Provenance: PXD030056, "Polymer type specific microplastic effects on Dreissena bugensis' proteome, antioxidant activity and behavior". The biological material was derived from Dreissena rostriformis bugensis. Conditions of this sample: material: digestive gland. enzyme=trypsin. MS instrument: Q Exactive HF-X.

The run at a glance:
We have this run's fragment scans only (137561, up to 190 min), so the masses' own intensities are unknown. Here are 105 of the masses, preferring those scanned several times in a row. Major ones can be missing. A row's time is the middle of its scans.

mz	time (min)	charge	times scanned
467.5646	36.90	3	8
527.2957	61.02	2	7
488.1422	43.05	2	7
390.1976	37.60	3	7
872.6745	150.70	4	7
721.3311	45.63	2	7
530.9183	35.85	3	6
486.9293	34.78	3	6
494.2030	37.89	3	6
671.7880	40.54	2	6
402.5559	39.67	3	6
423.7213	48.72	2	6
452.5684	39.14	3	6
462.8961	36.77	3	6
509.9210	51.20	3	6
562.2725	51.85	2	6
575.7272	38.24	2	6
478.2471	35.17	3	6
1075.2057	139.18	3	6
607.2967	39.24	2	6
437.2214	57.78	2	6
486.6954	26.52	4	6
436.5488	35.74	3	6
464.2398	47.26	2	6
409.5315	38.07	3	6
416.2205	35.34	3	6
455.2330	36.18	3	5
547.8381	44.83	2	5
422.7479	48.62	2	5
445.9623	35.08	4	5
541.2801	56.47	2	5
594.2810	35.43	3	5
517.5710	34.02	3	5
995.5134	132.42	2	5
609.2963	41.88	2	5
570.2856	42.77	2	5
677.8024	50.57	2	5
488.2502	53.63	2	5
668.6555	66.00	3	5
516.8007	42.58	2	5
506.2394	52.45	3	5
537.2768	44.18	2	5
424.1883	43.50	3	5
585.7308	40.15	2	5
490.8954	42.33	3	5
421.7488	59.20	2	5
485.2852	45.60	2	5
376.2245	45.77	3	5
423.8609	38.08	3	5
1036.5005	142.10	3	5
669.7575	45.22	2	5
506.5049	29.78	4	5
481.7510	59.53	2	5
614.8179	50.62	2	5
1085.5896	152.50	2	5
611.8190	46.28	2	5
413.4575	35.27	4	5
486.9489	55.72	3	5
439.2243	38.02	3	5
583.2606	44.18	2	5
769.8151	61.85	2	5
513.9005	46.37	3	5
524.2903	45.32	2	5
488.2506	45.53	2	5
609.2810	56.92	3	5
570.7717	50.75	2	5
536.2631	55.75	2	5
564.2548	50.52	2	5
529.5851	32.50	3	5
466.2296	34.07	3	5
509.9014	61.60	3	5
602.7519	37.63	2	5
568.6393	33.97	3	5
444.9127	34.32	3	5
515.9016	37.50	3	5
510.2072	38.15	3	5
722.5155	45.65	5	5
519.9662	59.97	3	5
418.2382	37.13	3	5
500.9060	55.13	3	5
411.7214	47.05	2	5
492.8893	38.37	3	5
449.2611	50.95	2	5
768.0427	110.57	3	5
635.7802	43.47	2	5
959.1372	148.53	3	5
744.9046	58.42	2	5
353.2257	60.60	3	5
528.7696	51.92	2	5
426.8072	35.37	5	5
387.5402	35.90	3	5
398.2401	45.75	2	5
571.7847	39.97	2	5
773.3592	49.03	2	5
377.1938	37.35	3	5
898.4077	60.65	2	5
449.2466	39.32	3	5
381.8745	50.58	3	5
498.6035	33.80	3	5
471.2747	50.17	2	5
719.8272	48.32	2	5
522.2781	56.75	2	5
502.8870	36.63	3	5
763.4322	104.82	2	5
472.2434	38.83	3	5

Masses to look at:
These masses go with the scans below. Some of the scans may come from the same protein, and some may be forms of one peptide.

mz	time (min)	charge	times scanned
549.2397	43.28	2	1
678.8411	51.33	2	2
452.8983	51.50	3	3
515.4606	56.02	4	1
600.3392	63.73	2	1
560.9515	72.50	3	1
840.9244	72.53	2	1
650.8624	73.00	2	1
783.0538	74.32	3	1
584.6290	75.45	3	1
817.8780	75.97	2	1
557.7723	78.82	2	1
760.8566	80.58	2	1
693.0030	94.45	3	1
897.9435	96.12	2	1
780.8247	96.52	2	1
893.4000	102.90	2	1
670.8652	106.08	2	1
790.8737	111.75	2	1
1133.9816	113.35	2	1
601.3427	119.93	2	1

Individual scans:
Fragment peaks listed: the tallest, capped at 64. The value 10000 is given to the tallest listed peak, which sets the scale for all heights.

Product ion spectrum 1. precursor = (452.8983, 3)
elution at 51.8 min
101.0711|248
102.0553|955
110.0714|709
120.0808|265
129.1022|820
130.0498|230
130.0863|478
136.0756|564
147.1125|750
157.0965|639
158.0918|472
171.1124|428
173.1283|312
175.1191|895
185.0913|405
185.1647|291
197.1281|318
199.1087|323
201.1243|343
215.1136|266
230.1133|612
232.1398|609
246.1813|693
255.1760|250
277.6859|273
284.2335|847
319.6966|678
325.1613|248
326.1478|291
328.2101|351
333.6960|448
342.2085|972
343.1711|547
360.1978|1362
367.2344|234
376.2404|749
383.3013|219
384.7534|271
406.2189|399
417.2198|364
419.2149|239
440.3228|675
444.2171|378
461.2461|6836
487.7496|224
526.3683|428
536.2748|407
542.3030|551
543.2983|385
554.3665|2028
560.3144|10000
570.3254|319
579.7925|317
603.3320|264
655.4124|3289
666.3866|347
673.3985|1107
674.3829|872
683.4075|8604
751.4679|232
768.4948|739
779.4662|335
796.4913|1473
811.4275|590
Labelled peaks: imm. E = 102.0553; y1-H2O = 129.1022; y1 = 147.1125; imm. H = 110.0714; y2 = 246.1813; y7 = 811.4275; imm. Y = 136.0756; y1-NH3 = 130.0863; a2 = 171.1124; y9++ = 536.2748; y7++ = 406.2189; b2 = 199.1087; y10++ = 579.7925; y5 = 603.3320; y11+++ = 419.2149; y8++ = 487.7496
Proposed peptide: TPSPYHAVEEVK
Probability: 90%

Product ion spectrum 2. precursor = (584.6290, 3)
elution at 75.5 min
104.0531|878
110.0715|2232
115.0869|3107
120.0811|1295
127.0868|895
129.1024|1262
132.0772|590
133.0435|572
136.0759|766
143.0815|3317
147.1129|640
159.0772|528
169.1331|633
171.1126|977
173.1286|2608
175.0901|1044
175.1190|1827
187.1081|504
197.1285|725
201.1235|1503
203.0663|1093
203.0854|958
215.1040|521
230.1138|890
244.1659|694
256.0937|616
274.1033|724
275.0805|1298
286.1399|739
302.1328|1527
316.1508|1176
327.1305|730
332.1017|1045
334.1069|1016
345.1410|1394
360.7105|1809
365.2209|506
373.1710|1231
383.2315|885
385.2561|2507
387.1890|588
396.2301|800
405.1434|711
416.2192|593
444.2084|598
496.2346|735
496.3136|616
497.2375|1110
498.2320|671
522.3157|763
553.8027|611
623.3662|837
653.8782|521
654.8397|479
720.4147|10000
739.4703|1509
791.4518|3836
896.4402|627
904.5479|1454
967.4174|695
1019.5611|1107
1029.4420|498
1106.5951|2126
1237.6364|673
Labelled peaks: y6 = 720.4147; y7 = 791.4518; b2 = 143.0815; a2 = 115.0869; y3 = 385.2561; imm. H = 110.0715; y10 = 1106.5951; y1 = 175.1190; y6++ = 360.7105; internal SDV = 302.1328; b4 = 345.1410; internal ASDV = 373.1710; internal SDL = 316.1508; b6-H2O = 497.2375; y9 = 1019.5611; internal SD = 203.0663; internal AM-CO = 175.0901; internal MSD = 334.1069; internal VA = 171.1126; internal AM = 203.0854; b3 = 230.1138; internal LAPT = 383.2315; imm. M = 104.0531; y5 = 623.3662; y7++ = 396.2301; y4 = 522.3157; internal DVA = 286.1399; b4-H2O = 327.1305; internal ASD = 274.1033; internal AMSD = 405.1434; y11 = 1237.6364; internal ASD-H2O = 256.0937; y10++ = 553.8027; b5 = 444.2084; internal SDLA = 387.1890; internal AS = 159.0772; internal DV = 215.1040; internal DV-CO = 187.1081; y12++ = 654.8397
Proposed peptide: AASDVAMSDLAPTHPIR
Probability: 99%

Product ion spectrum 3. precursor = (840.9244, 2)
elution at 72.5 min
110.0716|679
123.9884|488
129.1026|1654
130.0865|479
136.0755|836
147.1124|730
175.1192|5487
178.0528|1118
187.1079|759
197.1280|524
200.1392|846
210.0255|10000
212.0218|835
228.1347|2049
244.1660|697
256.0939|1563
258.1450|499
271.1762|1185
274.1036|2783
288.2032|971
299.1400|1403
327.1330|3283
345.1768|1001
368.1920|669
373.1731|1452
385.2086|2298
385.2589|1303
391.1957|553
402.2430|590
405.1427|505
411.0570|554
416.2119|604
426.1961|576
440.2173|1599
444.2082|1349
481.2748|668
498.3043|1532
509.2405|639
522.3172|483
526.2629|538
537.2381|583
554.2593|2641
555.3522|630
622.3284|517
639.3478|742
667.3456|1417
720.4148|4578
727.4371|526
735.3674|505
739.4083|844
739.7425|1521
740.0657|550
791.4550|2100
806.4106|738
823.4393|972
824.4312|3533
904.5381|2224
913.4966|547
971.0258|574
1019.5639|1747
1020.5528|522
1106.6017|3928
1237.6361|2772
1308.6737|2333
Compared with scan 2, the neutral mass is about 71.03 Da lighter. Shared peaks include scan 2's y1, y3, y4, y6, y7, y9, y10 and y11. Shifted by that mass: scan 2's b4 to 274.1036 (b3 here), b5 to 373.1731 (b4 here).
Labelled peaks: y1 = 175.1192; y6 = 720.4148; y10 = 1106.6017; b3 = 274.1036; y11 = 1237.6361; y12 = 1308.6737; y8 = 904.5381; y7 = 791.4550; y9 = 1019.5639; b3-H2O = 256.0939; b4 = 373.1731; b5 = 444.2082; y3 = 385.2589; y2-NH3 = 271.1762; a4 = 345.1768; y2 = 288.2032; imm. H = 110.0716; a5 = 416.2119; b5-H2O = 426.1961; internal AMSD = 405.1427; y4 = 522.3172
Proposed peptide: ASDVAMSDLAPTHPIR
Probability: 99%

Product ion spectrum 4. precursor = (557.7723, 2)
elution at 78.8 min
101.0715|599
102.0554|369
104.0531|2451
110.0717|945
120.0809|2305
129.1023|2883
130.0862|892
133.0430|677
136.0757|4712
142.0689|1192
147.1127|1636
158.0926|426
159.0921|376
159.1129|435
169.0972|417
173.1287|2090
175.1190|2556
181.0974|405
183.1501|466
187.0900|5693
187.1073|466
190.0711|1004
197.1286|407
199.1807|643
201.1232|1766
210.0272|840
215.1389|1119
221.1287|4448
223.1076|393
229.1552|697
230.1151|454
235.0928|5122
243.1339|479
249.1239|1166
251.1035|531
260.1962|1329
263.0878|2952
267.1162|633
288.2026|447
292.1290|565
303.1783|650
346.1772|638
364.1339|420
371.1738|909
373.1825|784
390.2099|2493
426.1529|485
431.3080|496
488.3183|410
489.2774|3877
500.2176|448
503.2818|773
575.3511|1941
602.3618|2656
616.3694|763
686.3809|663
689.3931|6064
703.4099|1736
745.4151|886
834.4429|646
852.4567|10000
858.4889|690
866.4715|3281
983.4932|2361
Labelled peaks: y8 = 852.4567; y7 = 689.3931; a2 = 235.0928; imm. Y = 136.0757; b2 = 263.0878; y6 = 602.3618; y1 = 175.1190; imm. M = 104.0531; y9 = 983.4932; internal VT-CO = 173.1287; internal VT = 201.1232; y3 = 303.1783; y8-H2O = 834.4429; internal YS = 251.1035; b3 = 426.1529; internal SV = 187.1073; internal TGA = 230.1151; internal SV-CO = 159.1129; y1-NH3 = 158.0926; internal SV-H2O = 169.0972; internal YS-CO = 223.1076
Proposed peptide: MMYSVVTGAR
Probability: 99%

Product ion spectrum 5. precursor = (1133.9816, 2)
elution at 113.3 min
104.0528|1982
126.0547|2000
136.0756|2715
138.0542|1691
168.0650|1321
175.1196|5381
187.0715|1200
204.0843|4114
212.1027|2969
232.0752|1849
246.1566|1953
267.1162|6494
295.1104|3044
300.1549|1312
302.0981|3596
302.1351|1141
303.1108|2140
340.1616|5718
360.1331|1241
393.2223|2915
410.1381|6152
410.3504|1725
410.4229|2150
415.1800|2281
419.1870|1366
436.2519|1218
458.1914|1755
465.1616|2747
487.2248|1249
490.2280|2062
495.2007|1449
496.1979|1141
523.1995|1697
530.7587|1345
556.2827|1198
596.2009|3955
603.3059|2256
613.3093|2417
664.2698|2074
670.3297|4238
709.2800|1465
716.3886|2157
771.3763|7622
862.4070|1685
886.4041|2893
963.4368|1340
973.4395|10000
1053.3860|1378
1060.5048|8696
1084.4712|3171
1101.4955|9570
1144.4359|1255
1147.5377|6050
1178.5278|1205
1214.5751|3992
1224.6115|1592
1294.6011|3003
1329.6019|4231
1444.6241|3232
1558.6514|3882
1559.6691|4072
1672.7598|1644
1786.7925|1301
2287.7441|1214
Labelled peaks: y9 = 973.4395; y10 = 1101.4955; a2 = 267.1162; b3 = 410.1381; y1 = 175.1196; y12 = 1329.6019; y11 = 1214.5751; b5 = 596.2009; y14 = 1558.6514; internal DAD = 302.0981; y13 = 1444.6241; y10-NH3 = 1084.4712; b2 = 295.1104; y3 = 393.2223; internal YDAD = 465.1616; imm. Y = 136.0756; y5 = 613.3093; internal DADL = 415.1800; imm. M = 104.0528; y2 = 246.1566; b6 = 709.2800; b9 = 1053.3860; internal ADL = 300.1549; y16 = 1786.7925; internal DA = 187.0715; y4 = 556.2827
Proposed peptide: MYDADLNDDIQGDTSGYFAR
Probability: 99%

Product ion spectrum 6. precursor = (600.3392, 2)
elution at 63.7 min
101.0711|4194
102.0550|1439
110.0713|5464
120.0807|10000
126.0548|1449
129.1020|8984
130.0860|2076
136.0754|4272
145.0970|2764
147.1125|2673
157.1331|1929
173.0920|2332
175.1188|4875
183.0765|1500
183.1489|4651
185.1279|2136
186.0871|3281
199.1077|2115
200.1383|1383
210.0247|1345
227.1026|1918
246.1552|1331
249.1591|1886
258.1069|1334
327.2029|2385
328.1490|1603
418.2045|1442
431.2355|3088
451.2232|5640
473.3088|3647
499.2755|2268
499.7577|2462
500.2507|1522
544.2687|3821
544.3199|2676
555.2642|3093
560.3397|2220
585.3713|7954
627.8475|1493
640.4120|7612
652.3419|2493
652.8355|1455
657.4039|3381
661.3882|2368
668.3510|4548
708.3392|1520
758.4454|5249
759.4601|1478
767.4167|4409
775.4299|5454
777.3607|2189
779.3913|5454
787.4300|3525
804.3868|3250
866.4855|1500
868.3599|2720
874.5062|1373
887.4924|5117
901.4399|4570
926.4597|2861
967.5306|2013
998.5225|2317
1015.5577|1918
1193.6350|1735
Labelled peaks: y7 = 758.4454; y8 = 887.4924; y1 = 175.1188; imm. Q = 101.0711; y6 = 657.4039; y4 = 431.2355; y5 = 544.3199; y9-NH3 = 998.5225; y9-H2O++ = 499.2755; b2 = 185.1279; a2 = 157.1331; y9 = 1015.5577; imm. E = 102.0550; y2 = 246.1552
Proposed peptide: LAQETIIANAR
Probability: 99%

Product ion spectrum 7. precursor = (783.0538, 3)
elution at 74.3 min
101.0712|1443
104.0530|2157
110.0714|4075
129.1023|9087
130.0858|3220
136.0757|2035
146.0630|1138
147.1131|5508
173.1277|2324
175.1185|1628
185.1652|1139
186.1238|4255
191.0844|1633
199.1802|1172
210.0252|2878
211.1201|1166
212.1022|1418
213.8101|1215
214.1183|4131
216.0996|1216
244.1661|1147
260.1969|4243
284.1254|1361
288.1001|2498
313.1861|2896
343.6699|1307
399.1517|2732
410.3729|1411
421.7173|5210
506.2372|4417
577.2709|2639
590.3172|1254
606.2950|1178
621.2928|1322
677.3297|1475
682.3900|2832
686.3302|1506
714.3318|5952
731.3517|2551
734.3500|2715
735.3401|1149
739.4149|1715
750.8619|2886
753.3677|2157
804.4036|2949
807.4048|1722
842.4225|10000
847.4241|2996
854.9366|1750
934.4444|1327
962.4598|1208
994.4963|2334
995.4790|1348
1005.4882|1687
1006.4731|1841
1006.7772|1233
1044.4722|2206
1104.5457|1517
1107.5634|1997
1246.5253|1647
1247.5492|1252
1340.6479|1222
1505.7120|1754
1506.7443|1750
Labelled peaks: b7 = 842.4225; y1-H2O = 129.1023; b6 = 714.3318; y1 = 147.1131; b7++ = 421.7173; b4 = 506.2372; y2 = 260.1969; imm. H = 110.0714; y1-NH3 = 130.0858; y7 = 847.4241; b13++ = 750.8619; internal PGED = 399.1517; y6 = 734.3500; b5 = 577.2709; y8 = 994.4963; b18++ = 1044.4722; y13++ = 753.3677; imm. Y = 136.0757; y13 = 1505.7120; b14++ = 807.4048; b12++ = 677.3297; imm. Q = 101.0712; internal PGE = 284.1254; y5 = 606.2950; b2-NH3 = 211.1201
Proposed peptide: ARYDAHKPGEDLFLQC[+57.0215]ADIK
Probability: 75%

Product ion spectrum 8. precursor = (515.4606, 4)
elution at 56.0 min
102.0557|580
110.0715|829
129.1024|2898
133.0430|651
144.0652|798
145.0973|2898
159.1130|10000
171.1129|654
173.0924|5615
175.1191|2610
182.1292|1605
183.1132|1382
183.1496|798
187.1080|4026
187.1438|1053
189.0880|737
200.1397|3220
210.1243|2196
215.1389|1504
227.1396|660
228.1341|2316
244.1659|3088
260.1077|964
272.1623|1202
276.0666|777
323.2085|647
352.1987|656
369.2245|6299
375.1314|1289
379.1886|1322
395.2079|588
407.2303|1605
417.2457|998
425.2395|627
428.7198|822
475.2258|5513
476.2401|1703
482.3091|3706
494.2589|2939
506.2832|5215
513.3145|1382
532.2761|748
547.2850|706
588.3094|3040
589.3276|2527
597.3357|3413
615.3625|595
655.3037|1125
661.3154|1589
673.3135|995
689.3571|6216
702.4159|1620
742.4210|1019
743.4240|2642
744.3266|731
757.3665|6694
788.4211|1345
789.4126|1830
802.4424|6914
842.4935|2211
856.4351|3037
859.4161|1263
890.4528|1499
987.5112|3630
Labelled peaks: none made
Proposed peptide: no peptide assigned
Several fragments fit a peptide of similar m/z: TAVC[+57.0215]DIPPR (2+, m/z 514.76): b2 = 173.0924; y1 = 175.1191; b3 = 272.1623; y3 = 369.2245; y4 = 482.3091; y5 = 597.3357; y6 = 757.3665; y7 = 856.4351

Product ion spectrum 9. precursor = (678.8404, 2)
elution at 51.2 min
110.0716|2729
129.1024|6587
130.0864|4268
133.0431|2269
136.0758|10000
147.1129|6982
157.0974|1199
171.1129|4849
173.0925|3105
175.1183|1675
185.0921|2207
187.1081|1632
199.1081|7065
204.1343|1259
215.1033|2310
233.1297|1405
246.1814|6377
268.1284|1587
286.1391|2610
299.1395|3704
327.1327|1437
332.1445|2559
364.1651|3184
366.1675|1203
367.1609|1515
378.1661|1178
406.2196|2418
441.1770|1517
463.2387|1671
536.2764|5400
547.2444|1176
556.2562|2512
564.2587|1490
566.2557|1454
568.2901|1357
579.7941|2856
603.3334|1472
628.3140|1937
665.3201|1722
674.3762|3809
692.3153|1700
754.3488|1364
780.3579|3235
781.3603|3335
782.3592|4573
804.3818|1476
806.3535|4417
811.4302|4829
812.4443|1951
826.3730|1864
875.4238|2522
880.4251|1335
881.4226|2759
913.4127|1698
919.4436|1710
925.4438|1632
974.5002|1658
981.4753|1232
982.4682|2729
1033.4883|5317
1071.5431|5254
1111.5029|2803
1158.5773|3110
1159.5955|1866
The same neutral mass as scan 1, in a different charge state. Recurring here: scan 1's b2, y1, y2, y5, y7, y7++, y9++ and y10++.
Labelled peaks: imm. Y = 136.0758; b2 = 199.1081; y1 = 147.1129; y1-H2O = 129.1024; y2 = 246.1814; y9++ = 536.2764; y9 = 1071.5431; a2 = 171.1129; y7 = 811.4302; y1-NH3 = 130.0864; y6 = 674.3762; y10 = 1158.5773; y10++ = 579.7941; b10 = 1111.5029; imm. H = 110.0716; b9 = 982.4682; b3 = 286.1391; b10++ = 556.2562; y7++ = 406.2196; internal PS = 185.0921; y11++ = 628.3140; y8 = 974.5002; b3-H2O = 268.1284; y5 = 603.3334; b7 = 754.3488; internal PYHAV = 568.2901; internal PS-CO = 157.0974; b10-H2O++ = 547.2444
Proposed peptide: TPSPYHAVEEVK
Probability: 99%

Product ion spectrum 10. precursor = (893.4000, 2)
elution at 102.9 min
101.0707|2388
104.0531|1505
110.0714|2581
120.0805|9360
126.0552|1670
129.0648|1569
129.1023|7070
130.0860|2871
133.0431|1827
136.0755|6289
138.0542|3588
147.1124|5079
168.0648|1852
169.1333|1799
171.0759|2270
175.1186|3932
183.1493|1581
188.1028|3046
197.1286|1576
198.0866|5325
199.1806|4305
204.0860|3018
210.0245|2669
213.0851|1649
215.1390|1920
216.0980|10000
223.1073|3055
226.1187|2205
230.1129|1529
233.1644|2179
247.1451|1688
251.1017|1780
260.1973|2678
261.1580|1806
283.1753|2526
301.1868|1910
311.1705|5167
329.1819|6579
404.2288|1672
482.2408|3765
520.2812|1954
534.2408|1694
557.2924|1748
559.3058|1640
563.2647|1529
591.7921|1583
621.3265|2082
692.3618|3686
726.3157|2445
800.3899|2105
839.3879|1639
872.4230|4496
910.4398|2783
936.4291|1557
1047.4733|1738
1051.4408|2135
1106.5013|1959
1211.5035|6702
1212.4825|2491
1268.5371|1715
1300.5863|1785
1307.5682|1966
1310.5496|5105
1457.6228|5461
Labelled peaks: b2 = 216.0980; imm. F = 120.0805; y1-H2O = 129.1023; y10 = 1211.5035; b3 = 329.1819; y12 = 1457.6228; b2-H2O = 198.0866; b3-H2O = 311.1705; y11 = 1310.5496; y1 = 147.1124; y6 = 692.3618; a2 = 188.1028; y1-NH3 = 130.0860; y2 = 260.1973; internal IF-CO = 233.1644; y9 = 1051.4408; y5 = 621.3265; y4 = 520.2812; internal TI = 215.1390; a3 = 301.1868; imm. C(cam) = 133.0431; internal IF = 261.1580; internal FV = 247.1451; internal TI-H2O = 197.1286; y8 = 936.4291; imm. M = 104.0531
Proposed peptide: NTIFVC[+57.0215]DEDATMELK
Probability: 99%

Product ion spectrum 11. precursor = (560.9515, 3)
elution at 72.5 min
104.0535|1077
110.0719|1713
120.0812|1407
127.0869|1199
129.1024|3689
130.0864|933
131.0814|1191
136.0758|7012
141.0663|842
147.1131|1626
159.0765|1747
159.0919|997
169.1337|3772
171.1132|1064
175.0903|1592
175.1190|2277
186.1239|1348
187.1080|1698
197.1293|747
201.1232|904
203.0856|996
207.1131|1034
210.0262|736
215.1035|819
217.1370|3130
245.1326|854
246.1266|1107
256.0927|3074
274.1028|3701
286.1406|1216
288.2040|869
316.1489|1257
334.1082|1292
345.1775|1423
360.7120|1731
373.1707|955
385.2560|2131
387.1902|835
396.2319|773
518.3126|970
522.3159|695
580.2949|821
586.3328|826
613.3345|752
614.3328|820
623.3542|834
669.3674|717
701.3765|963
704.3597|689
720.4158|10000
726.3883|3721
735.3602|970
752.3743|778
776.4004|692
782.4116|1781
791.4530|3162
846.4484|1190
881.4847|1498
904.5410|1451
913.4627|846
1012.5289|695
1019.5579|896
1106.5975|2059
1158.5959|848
Same neutral mass as scan 3, in a different charge state and at about the same time. Recurring here: that scan's y2, y3, y4, y6, y7, y8, y9 and y10.
Labelled peaks: y6 = 720.4158; b3 = 274.1028; y7 = 791.4530; b3-H2O = 256.0927; y1 = 175.1190; y3 = 385.2560; y10 = 1106.5975; b2 = 159.0765; y6++ = 360.7120; imm. H = 110.0719; y8 = 904.5410; a4 = 345.1775; internal MSD = 334.1082; internal SDL = 316.1489; internal DVA = 286.1406; a2 = 131.0814; imm. M = 104.0535; b4 = 373.1707; y9 = 1019.5579; y2 = 288.2040; b2-H2O = 141.0663; internal SDLA = 387.1902; y7++ = 396.2319; y4 = 522.3159
Proposed peptide: ASDVAMSDLAPTHPIR
Probability: 99%

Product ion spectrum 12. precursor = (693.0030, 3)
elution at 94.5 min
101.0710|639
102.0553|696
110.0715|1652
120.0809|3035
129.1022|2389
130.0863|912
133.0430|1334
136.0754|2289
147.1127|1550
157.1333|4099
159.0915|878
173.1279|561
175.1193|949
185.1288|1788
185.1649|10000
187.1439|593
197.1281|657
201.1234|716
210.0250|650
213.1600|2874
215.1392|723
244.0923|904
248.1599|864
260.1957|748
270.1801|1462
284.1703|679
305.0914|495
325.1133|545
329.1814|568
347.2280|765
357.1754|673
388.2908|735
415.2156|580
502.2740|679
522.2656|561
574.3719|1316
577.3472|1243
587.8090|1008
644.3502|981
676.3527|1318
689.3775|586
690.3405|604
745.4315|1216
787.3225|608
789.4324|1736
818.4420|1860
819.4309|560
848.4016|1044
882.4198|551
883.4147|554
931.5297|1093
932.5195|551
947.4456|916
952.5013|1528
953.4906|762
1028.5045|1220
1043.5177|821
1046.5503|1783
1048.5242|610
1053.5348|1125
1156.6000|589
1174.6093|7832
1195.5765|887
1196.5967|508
Labelled peaks: a2 = 157.1333; imm. F = 120.0809; y1-H2O = 129.1022; b2 = 185.1288; imm. H = 110.0715; y1 = 147.1127; y7 = 848.4016; y1-NH3 = 130.0863; internal EGG = 244.0923; y10 = 1195.5765; imm. E = 102.0553; y2 = 284.1703; internal IEGG = 357.1754; imm. Q = 101.0710; y9 = 1048.5242; y5 = 690.3405; y3 = 415.2156; b9 = 882.4198
Proposed peptide: AIEGGVSHMFTVSAFQMHK
Probability: 90%
Probable second peptide in the scan: VIGADIEDWKLK (2+, m/z 693.89): b2 = 213.1600; y2 = 260.1957; b3 = 270.1801; y3 = 388.2908; y4 = 574.3719; y6 = 818.4420; y7 = 931.5297; y8 = 1046.5503; y10 = 1174.6093

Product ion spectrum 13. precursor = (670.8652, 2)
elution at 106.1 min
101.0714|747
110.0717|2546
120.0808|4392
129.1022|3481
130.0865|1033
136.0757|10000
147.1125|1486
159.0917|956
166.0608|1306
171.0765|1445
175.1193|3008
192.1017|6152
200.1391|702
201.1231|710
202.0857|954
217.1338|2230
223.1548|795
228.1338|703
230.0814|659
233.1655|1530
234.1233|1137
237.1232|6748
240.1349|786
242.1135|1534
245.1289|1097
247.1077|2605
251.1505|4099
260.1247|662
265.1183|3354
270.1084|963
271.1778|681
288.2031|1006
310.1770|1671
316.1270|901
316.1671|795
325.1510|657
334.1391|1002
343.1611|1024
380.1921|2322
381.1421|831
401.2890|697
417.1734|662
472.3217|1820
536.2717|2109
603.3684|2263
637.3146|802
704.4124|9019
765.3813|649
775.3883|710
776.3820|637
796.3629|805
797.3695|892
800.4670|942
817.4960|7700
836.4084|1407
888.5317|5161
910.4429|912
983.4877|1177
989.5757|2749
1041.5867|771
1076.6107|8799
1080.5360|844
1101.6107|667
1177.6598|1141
Labelled peaks: imm. Y = 136.0757; y6 = 704.4124; y10 = 1076.6107; y7 = 817.4960; a2 = 237.1232; y8 = 888.5317; b2 = 265.1183; y1 = 175.1193; y9 = 989.5757; b2-H2O = 247.1077; y5 = 603.3684; y4 = 472.3217; internal STA-H2O = 242.1135; y11 = 1177.6598; y2 = 288.2031; b3-H2O = 334.1391; y7-NH3 = 800.4670; b6 = 637.3146; internal MAI = 316.1671; y3 = 401.2890; y2-NH3 = 271.1778; internal STA = 260.1247
Proposed peptide: YTSTAITMAILR
Probability: 99%

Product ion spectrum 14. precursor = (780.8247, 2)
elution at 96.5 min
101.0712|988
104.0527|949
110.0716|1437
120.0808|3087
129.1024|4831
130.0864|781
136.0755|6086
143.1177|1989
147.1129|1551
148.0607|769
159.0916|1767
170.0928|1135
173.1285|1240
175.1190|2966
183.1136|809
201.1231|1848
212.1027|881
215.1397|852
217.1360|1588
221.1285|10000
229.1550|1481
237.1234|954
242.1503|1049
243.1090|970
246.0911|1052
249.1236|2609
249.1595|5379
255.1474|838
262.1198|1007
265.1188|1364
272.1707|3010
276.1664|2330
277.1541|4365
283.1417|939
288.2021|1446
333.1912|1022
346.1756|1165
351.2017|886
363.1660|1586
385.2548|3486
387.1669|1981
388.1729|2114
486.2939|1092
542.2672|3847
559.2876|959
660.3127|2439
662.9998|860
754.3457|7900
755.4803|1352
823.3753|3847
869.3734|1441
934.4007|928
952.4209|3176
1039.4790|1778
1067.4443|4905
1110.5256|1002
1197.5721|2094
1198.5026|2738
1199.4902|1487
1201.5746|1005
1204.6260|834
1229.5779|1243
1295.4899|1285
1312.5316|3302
Labelled peaks: a2 = 221.1285; imm. Y = 136.0755; y8 = 1067.4443; y6 = 823.3753; y3 = 385.2548; y10 = 1312.5316; y7 = 952.4209; imm. F = 120.0808; y2 = 272.1707; y1 = 175.1190; b2 = 249.1236; y5 = 660.3127; b3 = 363.1660; y10-NH3 = 1295.4899; internal NM = 246.0911; internal FN = 262.1198; imm. M = 104.0527; y7-H2O = 934.4007; y2-NH3 = 255.1474
Proposed peptide: TFNMDEYC[+57.0215]DIPR
Probability: 99%

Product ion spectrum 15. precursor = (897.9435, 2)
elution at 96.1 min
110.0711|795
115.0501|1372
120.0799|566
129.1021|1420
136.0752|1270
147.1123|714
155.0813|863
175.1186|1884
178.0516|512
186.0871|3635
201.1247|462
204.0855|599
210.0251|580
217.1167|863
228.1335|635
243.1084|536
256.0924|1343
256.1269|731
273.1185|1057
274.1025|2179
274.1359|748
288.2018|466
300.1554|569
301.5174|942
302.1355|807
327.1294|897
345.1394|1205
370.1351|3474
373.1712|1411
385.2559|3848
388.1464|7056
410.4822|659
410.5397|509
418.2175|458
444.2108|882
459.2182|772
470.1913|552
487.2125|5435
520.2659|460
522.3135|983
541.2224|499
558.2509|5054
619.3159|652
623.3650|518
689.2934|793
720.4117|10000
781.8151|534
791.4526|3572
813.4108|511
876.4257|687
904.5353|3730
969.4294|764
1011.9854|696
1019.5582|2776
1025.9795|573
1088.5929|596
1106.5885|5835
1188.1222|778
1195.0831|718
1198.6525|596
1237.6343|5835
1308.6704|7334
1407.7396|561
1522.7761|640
Relative to scan 2, this peptide measures about 43.01 Da heavier. Recurring here: that scan's y3, y4, y5, y6, y7, y9, y10 and y11. Shifted by that mass: scan 2's b2 to 186.0871, b3 to 273.1185, b4 to 388.1464, b5 to 487.2125.
Labelled peaks: y6 = 720.4117; y12 = 1308.6704; b4 = 388.1464; y10 = 1106.5885; y11 = 1237.6343; b5 = 487.2125; b6 = 558.2509; y3 = 385.2559; y8 = 904.5353; b2 = 186.0871; y7 = 791.4526; b4-H2O = 370.1351; y9 = 1019.5582; internal ASD = 274.1025; y1 = 175.1186; internal ASDV = 373.1712; b1 = 115.0501; internal ASD-H2O = 256.0924; b3 = 273.1185; y4 = 522.3135; internal SDV = 302.1355; imm. H = 110.0711; b7 = 689.2934; a5 = 459.2182; y11++ = 619.3159; y14 = 1522.7761; y10-H2O = 1088.5929; internal DLA = 300.1554; y13 = 1407.7396; y5 = 623.3650; y2 = 288.2018
Proposed peptide: [+43.0058]-AASDVAMSDLAPTHPIR
Probability: 90%

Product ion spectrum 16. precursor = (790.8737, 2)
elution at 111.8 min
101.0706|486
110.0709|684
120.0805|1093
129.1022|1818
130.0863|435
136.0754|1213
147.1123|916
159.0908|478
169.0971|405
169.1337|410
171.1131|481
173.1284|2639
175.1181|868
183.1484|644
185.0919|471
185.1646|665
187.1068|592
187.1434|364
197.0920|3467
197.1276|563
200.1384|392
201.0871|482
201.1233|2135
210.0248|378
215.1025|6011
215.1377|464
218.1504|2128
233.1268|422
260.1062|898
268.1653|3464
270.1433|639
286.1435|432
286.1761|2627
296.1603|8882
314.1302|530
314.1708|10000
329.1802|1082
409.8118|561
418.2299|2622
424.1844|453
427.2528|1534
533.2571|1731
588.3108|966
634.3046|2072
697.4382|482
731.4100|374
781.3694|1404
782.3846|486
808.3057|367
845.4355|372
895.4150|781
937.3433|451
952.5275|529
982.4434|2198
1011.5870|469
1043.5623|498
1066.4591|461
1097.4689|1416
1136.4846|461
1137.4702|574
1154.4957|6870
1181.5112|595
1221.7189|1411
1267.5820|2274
Labelled peaks: b3 = 314.1708; b3-H2O = 296.1603; y11 = 1154.4957; b2 = 215.1025; b2-H2O = 197.0920; a3 = 286.1761; y4 = 418.2299; y12 = 1267.5820; y9 = 982.4434; y2-NH3 = 201.1233; y2 = 218.1504; y6 = 634.3046; y1-H2O = 129.1022; y5 = 533.2571; b4 = 427.2528; y10 = 1097.4689; y7 = 781.3694; imm. F = 120.0805; y3-H2O = 329.1802; y1 = 147.1123; y8 = 895.4150; a2 = 187.1068; y11-NH3 = 1137.4702; internal AE = 201.0871; internal LG = 171.1131; y11-H2O = 1136.4846; y1-NH3 = 130.0863; y2-H2O = 200.1384
Proposed peptide: [+42.0106]-ATVLGDSNFTDAEAK
Probability: 99%

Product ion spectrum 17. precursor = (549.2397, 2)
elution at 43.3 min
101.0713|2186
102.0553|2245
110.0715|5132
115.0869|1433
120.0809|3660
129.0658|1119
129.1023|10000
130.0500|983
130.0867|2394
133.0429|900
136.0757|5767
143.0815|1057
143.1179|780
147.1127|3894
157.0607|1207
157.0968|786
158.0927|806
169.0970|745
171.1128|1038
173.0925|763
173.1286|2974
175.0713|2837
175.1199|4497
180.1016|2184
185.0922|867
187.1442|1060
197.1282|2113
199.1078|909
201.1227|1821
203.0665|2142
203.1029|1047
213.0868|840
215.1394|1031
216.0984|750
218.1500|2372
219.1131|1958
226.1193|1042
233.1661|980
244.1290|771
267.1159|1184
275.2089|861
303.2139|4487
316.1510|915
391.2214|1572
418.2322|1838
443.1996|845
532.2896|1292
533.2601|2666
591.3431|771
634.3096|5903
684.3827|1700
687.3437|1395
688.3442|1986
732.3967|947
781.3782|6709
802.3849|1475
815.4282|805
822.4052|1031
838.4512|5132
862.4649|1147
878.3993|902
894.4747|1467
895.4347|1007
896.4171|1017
Relative to scan 16, this peptide measures about 483.27 Da lighter. Recurring here: that scan's y1, y2, y4, y5, y6, y7 and y8.
Labelled peaks: y1-H2O = 129.1023; y7 = 781.3782; y6 = 634.3096; y1 = 147.1127; imm. F = 120.0809; a2 = 175.0713; y5 = 533.2601; y1-NH3 = 130.0867; y2 = 218.1500; imm. E = 102.0553; b2 = 203.0665; y4 = 418.2322; y2-NH3 = 201.1227; y8 = 895.4347; y8-NH3 = 878.3993
Proposed peptide: DSNFTDAEAK
Probability: 99%

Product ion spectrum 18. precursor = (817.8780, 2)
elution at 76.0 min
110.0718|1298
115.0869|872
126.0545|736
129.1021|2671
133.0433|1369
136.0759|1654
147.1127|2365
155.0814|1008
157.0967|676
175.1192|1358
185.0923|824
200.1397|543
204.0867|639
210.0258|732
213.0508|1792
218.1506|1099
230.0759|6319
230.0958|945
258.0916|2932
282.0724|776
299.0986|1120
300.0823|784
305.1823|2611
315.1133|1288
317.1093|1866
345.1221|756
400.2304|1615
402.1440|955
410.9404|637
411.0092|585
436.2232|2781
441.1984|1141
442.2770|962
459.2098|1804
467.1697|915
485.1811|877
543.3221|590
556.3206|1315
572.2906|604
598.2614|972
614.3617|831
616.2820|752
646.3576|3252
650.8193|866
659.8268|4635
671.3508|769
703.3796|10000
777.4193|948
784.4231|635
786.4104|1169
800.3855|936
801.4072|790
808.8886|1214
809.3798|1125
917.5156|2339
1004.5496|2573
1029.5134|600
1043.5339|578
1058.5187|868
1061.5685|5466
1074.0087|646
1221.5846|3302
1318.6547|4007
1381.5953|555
Labelled peaks: y7 = 703.3796; b2 = 230.0759; y11 = 1061.5685; y13++ = 659.8268; y13 = 1318.6547; y12 = 1221.5846; y6 = 646.3576; internal PC[+57.0215] = 258.0916; y4 = 436.2232; y1-H2O = 129.1021; y3 = 305.1823; y10 = 1004.5496; y1 = 147.1127; y9 = 917.5156; b3 = 317.1093; b2-NH3 = 213.0508; y8-NH3++ = 400.2304; imm. C(cam) = 133.0433; internal PC[+57.0215]G = 315.1133; prec-NH3++ = 809.3798; b3-H2O = 299.0986; y2 = 218.1506; internal GP = 155.0814; internal SPC[+57.0215]G = 402.1440; internal PC[+57.0215]-CO = 230.0958; y13-H2O++ = 650.8193; internal SP = 185.0923; b3-NH3 = 300.0823; internal SPC[+57.0215] = 345.1221; internal SP-CO = 157.0967; y2-H2O = 200.1397
Proposed peptide: NDSPC[+57.0215]GSTIGPIMSAK
Probability: 99%

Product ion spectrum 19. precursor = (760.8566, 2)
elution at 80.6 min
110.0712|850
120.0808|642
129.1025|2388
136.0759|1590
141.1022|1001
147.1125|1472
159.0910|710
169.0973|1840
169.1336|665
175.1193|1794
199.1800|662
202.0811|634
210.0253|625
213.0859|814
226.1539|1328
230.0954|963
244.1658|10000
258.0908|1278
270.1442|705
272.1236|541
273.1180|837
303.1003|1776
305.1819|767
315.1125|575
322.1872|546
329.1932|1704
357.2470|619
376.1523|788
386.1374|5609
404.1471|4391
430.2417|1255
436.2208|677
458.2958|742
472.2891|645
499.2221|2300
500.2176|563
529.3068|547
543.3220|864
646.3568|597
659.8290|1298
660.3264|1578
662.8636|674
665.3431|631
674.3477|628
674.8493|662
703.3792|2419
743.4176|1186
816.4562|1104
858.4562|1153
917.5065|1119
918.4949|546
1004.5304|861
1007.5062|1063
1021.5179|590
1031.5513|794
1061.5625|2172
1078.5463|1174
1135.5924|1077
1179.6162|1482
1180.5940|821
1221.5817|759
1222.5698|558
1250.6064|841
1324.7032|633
Compared with scan 18, the neutral mass is about 114.04 Da lighter. The peaks in common include scan 18's y4, y6, y7, y9, y10, y11, y12 and y13++.
Labelled peaks: y7 = 703.3792; y1-H2O = 129.1025; y11 = 1061.5625; y13++ iso1 = 660.3264; y1 = 147.1125; y13++ = 659.8290; y9 = 917.5065; y8 = 816.4562; y10 = 1004.5304; y3 = 305.1819; y12 = 1221.5817; y4 = 436.2208; y6 = 646.3568; a3 = 272.1236
Proposed peptide: DSPC[+57.0215]GSTIGPIMSAK
Probability: 99%

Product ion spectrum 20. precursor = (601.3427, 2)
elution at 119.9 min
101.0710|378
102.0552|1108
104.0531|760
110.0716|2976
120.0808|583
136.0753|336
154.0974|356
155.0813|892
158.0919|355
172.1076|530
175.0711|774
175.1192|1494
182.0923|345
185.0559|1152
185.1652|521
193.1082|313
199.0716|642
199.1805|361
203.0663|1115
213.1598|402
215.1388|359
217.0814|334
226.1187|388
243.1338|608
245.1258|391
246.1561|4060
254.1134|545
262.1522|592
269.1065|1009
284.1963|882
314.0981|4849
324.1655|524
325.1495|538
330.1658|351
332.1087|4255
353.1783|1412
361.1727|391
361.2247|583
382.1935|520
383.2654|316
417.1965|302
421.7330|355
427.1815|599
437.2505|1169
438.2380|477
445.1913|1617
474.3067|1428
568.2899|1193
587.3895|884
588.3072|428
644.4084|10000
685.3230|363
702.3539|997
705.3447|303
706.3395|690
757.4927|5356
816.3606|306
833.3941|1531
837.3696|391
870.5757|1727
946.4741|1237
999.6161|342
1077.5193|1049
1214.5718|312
Labelled peaks: y6 = 644.4084; y7 = 757.4927; b3-H2O = 314.0981; b3 = 332.1087; y8 = 870.5757; b4 = 445.1913; y1 = 175.1192; y4 = 474.3067; b2-H2O = 185.0559; b2 = 203.0663; imm. E = 102.0552; y5 = 587.3895; internal LIG = 284.1963; a2 = 175.0711; internal SE-H2O = 199.0716; internal EL = 243.1338; b4-H2O = 427.1815; y2 = 262.1522; y3 = 361.2247; internal IV-CO = 185.1652; internal IV = 213.1598; y2-NH3 = 245.1258; internal EL-CO = 215.1388; y1-NH3 = 158.0919; internal SEL = 330.1658; y9 = 999.6161; internal SE = 217.0814; internal GIIV = 383.2654; a4 = 417.1965
Proposed peptide: DSELIGIIVSR
Probability: 99%

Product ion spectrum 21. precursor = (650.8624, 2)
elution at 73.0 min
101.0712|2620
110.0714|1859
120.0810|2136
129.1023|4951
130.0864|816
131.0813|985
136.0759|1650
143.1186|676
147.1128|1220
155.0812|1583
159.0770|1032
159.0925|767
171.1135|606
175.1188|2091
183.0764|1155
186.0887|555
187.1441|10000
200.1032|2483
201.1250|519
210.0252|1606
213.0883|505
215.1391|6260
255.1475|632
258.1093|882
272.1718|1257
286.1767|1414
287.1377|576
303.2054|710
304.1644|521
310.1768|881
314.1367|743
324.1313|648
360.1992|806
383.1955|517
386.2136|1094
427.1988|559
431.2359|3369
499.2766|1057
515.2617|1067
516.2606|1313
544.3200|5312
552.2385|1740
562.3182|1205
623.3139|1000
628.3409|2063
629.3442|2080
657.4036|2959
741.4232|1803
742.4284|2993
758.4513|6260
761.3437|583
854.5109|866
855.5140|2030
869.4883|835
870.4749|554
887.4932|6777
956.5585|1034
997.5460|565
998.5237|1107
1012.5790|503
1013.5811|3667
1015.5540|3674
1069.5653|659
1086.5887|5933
Against scan 6, the neutral mass is about 101.05 Da heavier. Recurring here: scan 6's y1, y4, y5, y6, y7, y8 and y9. Shifted by that mass: that scan's b2 to 286.1767 (b3 here).
Labelled peaks: a2 = 187.1441; y8 = 887.4932; b2 = 215.1391; y7 = 758.4513; y10 = 1086.5887; y5 = 544.3200; y9 = 1015.5540; y4 = 431.2359; y6 = 657.4036; imm. Q = 101.0712; internal AQ = 200.1032; y1 = 175.1188; y7-NH3 = 741.4232; b3 = 286.1767; y9-NH3 = 998.5237; y9-H2O++ = 499.2766; internal QE = 258.1093; y8-H2O = 869.4883; y3 = 360.1992; y10-NH3 = 1069.5653; y9-H2O = 997.5460; internal AN = 186.0887; y8-NH3 = 870.4749
Proposed peptide: TLAQETIIANAR
Probability: 99%

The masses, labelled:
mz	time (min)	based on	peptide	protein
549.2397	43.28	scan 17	DSNFTDAEAK	Annexin (A0A9D4EHH8)
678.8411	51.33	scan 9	TPSPYHAVEEVK	Aspartyl aminopeptidase (A0A9D3YJQ0)
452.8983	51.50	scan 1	TPSPYHAVEEVK	Aspartyl aminopeptidase (A0A9D3YJQ0)
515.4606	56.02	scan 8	not assigned	-
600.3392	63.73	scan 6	LAQETIIANAR	Glucosamine-6-phosphate isomerase (A0A9D4QTI7)
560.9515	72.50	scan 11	ASDVAMSDLAPTHPIR	14-3-3 protein epsilon (A0A9D4NB14)
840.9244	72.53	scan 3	ASDVAMSDLAPTHPIR	14-3-3 protein epsilon (A0A9D4NB14)
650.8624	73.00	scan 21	TLAQETIIANAR	Glucosamine-6-phosphate isomerase (A0A9D4QTI7)
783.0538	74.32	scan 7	ARYDAHKPGEDLFLQC[+57.0215]ADIK (uncertain)	-
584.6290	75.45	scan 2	AASDVAMSDLAPTHPIR	14-3-3 protein epsilon (A0A9D4NB14)
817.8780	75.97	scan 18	NDSPC[+57.0215]GSTIGPIMSAK	Aspartyl aminopeptidase (A0A9D3YJQ0)
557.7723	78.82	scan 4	MMYSVVTGAR	Annexin (A0A9D4EHH8)
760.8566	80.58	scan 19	DSPC[+57.0215]GSTIGPIMSAK	Aspartyl aminopeptidase (A0A9D3YJQ0)
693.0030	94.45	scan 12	AIEGGVSHMFTVSAFQMHK	Glucosamine-6-phosphate isomerase (A0A9D4QTI7)
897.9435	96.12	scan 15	[+43.0058]-AASDVAMSDLAPTHPIR	14-3-3 protein epsilon (A0A9D4NB14)
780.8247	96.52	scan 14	TFNMDEYC[+57.0215]DIPR	Glucosamine-6-phosphate isomerase (A0A9D4QTI7)
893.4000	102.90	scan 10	NTIFVC[+57.0215]DEDATMELK	Glucosamine-6-phosphate isomerase (A0A9D4QTI7)
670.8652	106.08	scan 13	YTSTAITMAILR	Aspartyl aminopeptidase (A0A9D3YJQ0)
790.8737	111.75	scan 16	[+42.0106]-ATVLGDSNFTDAEAK	Annexin (A0A9D4EHH8)
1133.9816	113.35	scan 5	MYDADLNDDIQGDTSGYFAR	Annexin (A0A9D4EHH8)
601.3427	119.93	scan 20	DSELIGIIVSR	Annexin (A0A9D4EHH8)

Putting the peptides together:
- Scans 1, 9, 13, 18 and 19: 4 peptides of Aspartyl aminopeptidase (DPMN_074403, A0A9D3YJQ0, Dreissena polymorpha). These scans cover residues 21-32, 377-388 and 405-420 of its 470 residues.
- Scans 2, 3, 11 and 15: 2 peptides of 14-3-3 protein epsilon (DPMN_015430, A0A9D4NB14, Dreissena polymorpha). These scans cover residues 154-170 of its 233 residues.
- Scans 4, 5, 16, 17 and 20: 5 peptides of Annexin (DPMN_157231, A0A9D4EHH8, Dreissena polymorpha). These scans cover residues 2-16, 130-159 and 265-275 of its 324 residues.
- Scans 6, 10, 12, 14 and 21: 5 peptides of Glucosamine-6-phosphate isomerase (DPMN_115620, A0A9D4QTI7, Dreissena polymorpha). These scans cover residues 68-79, 161-172 and 215-248 of its 270 residues.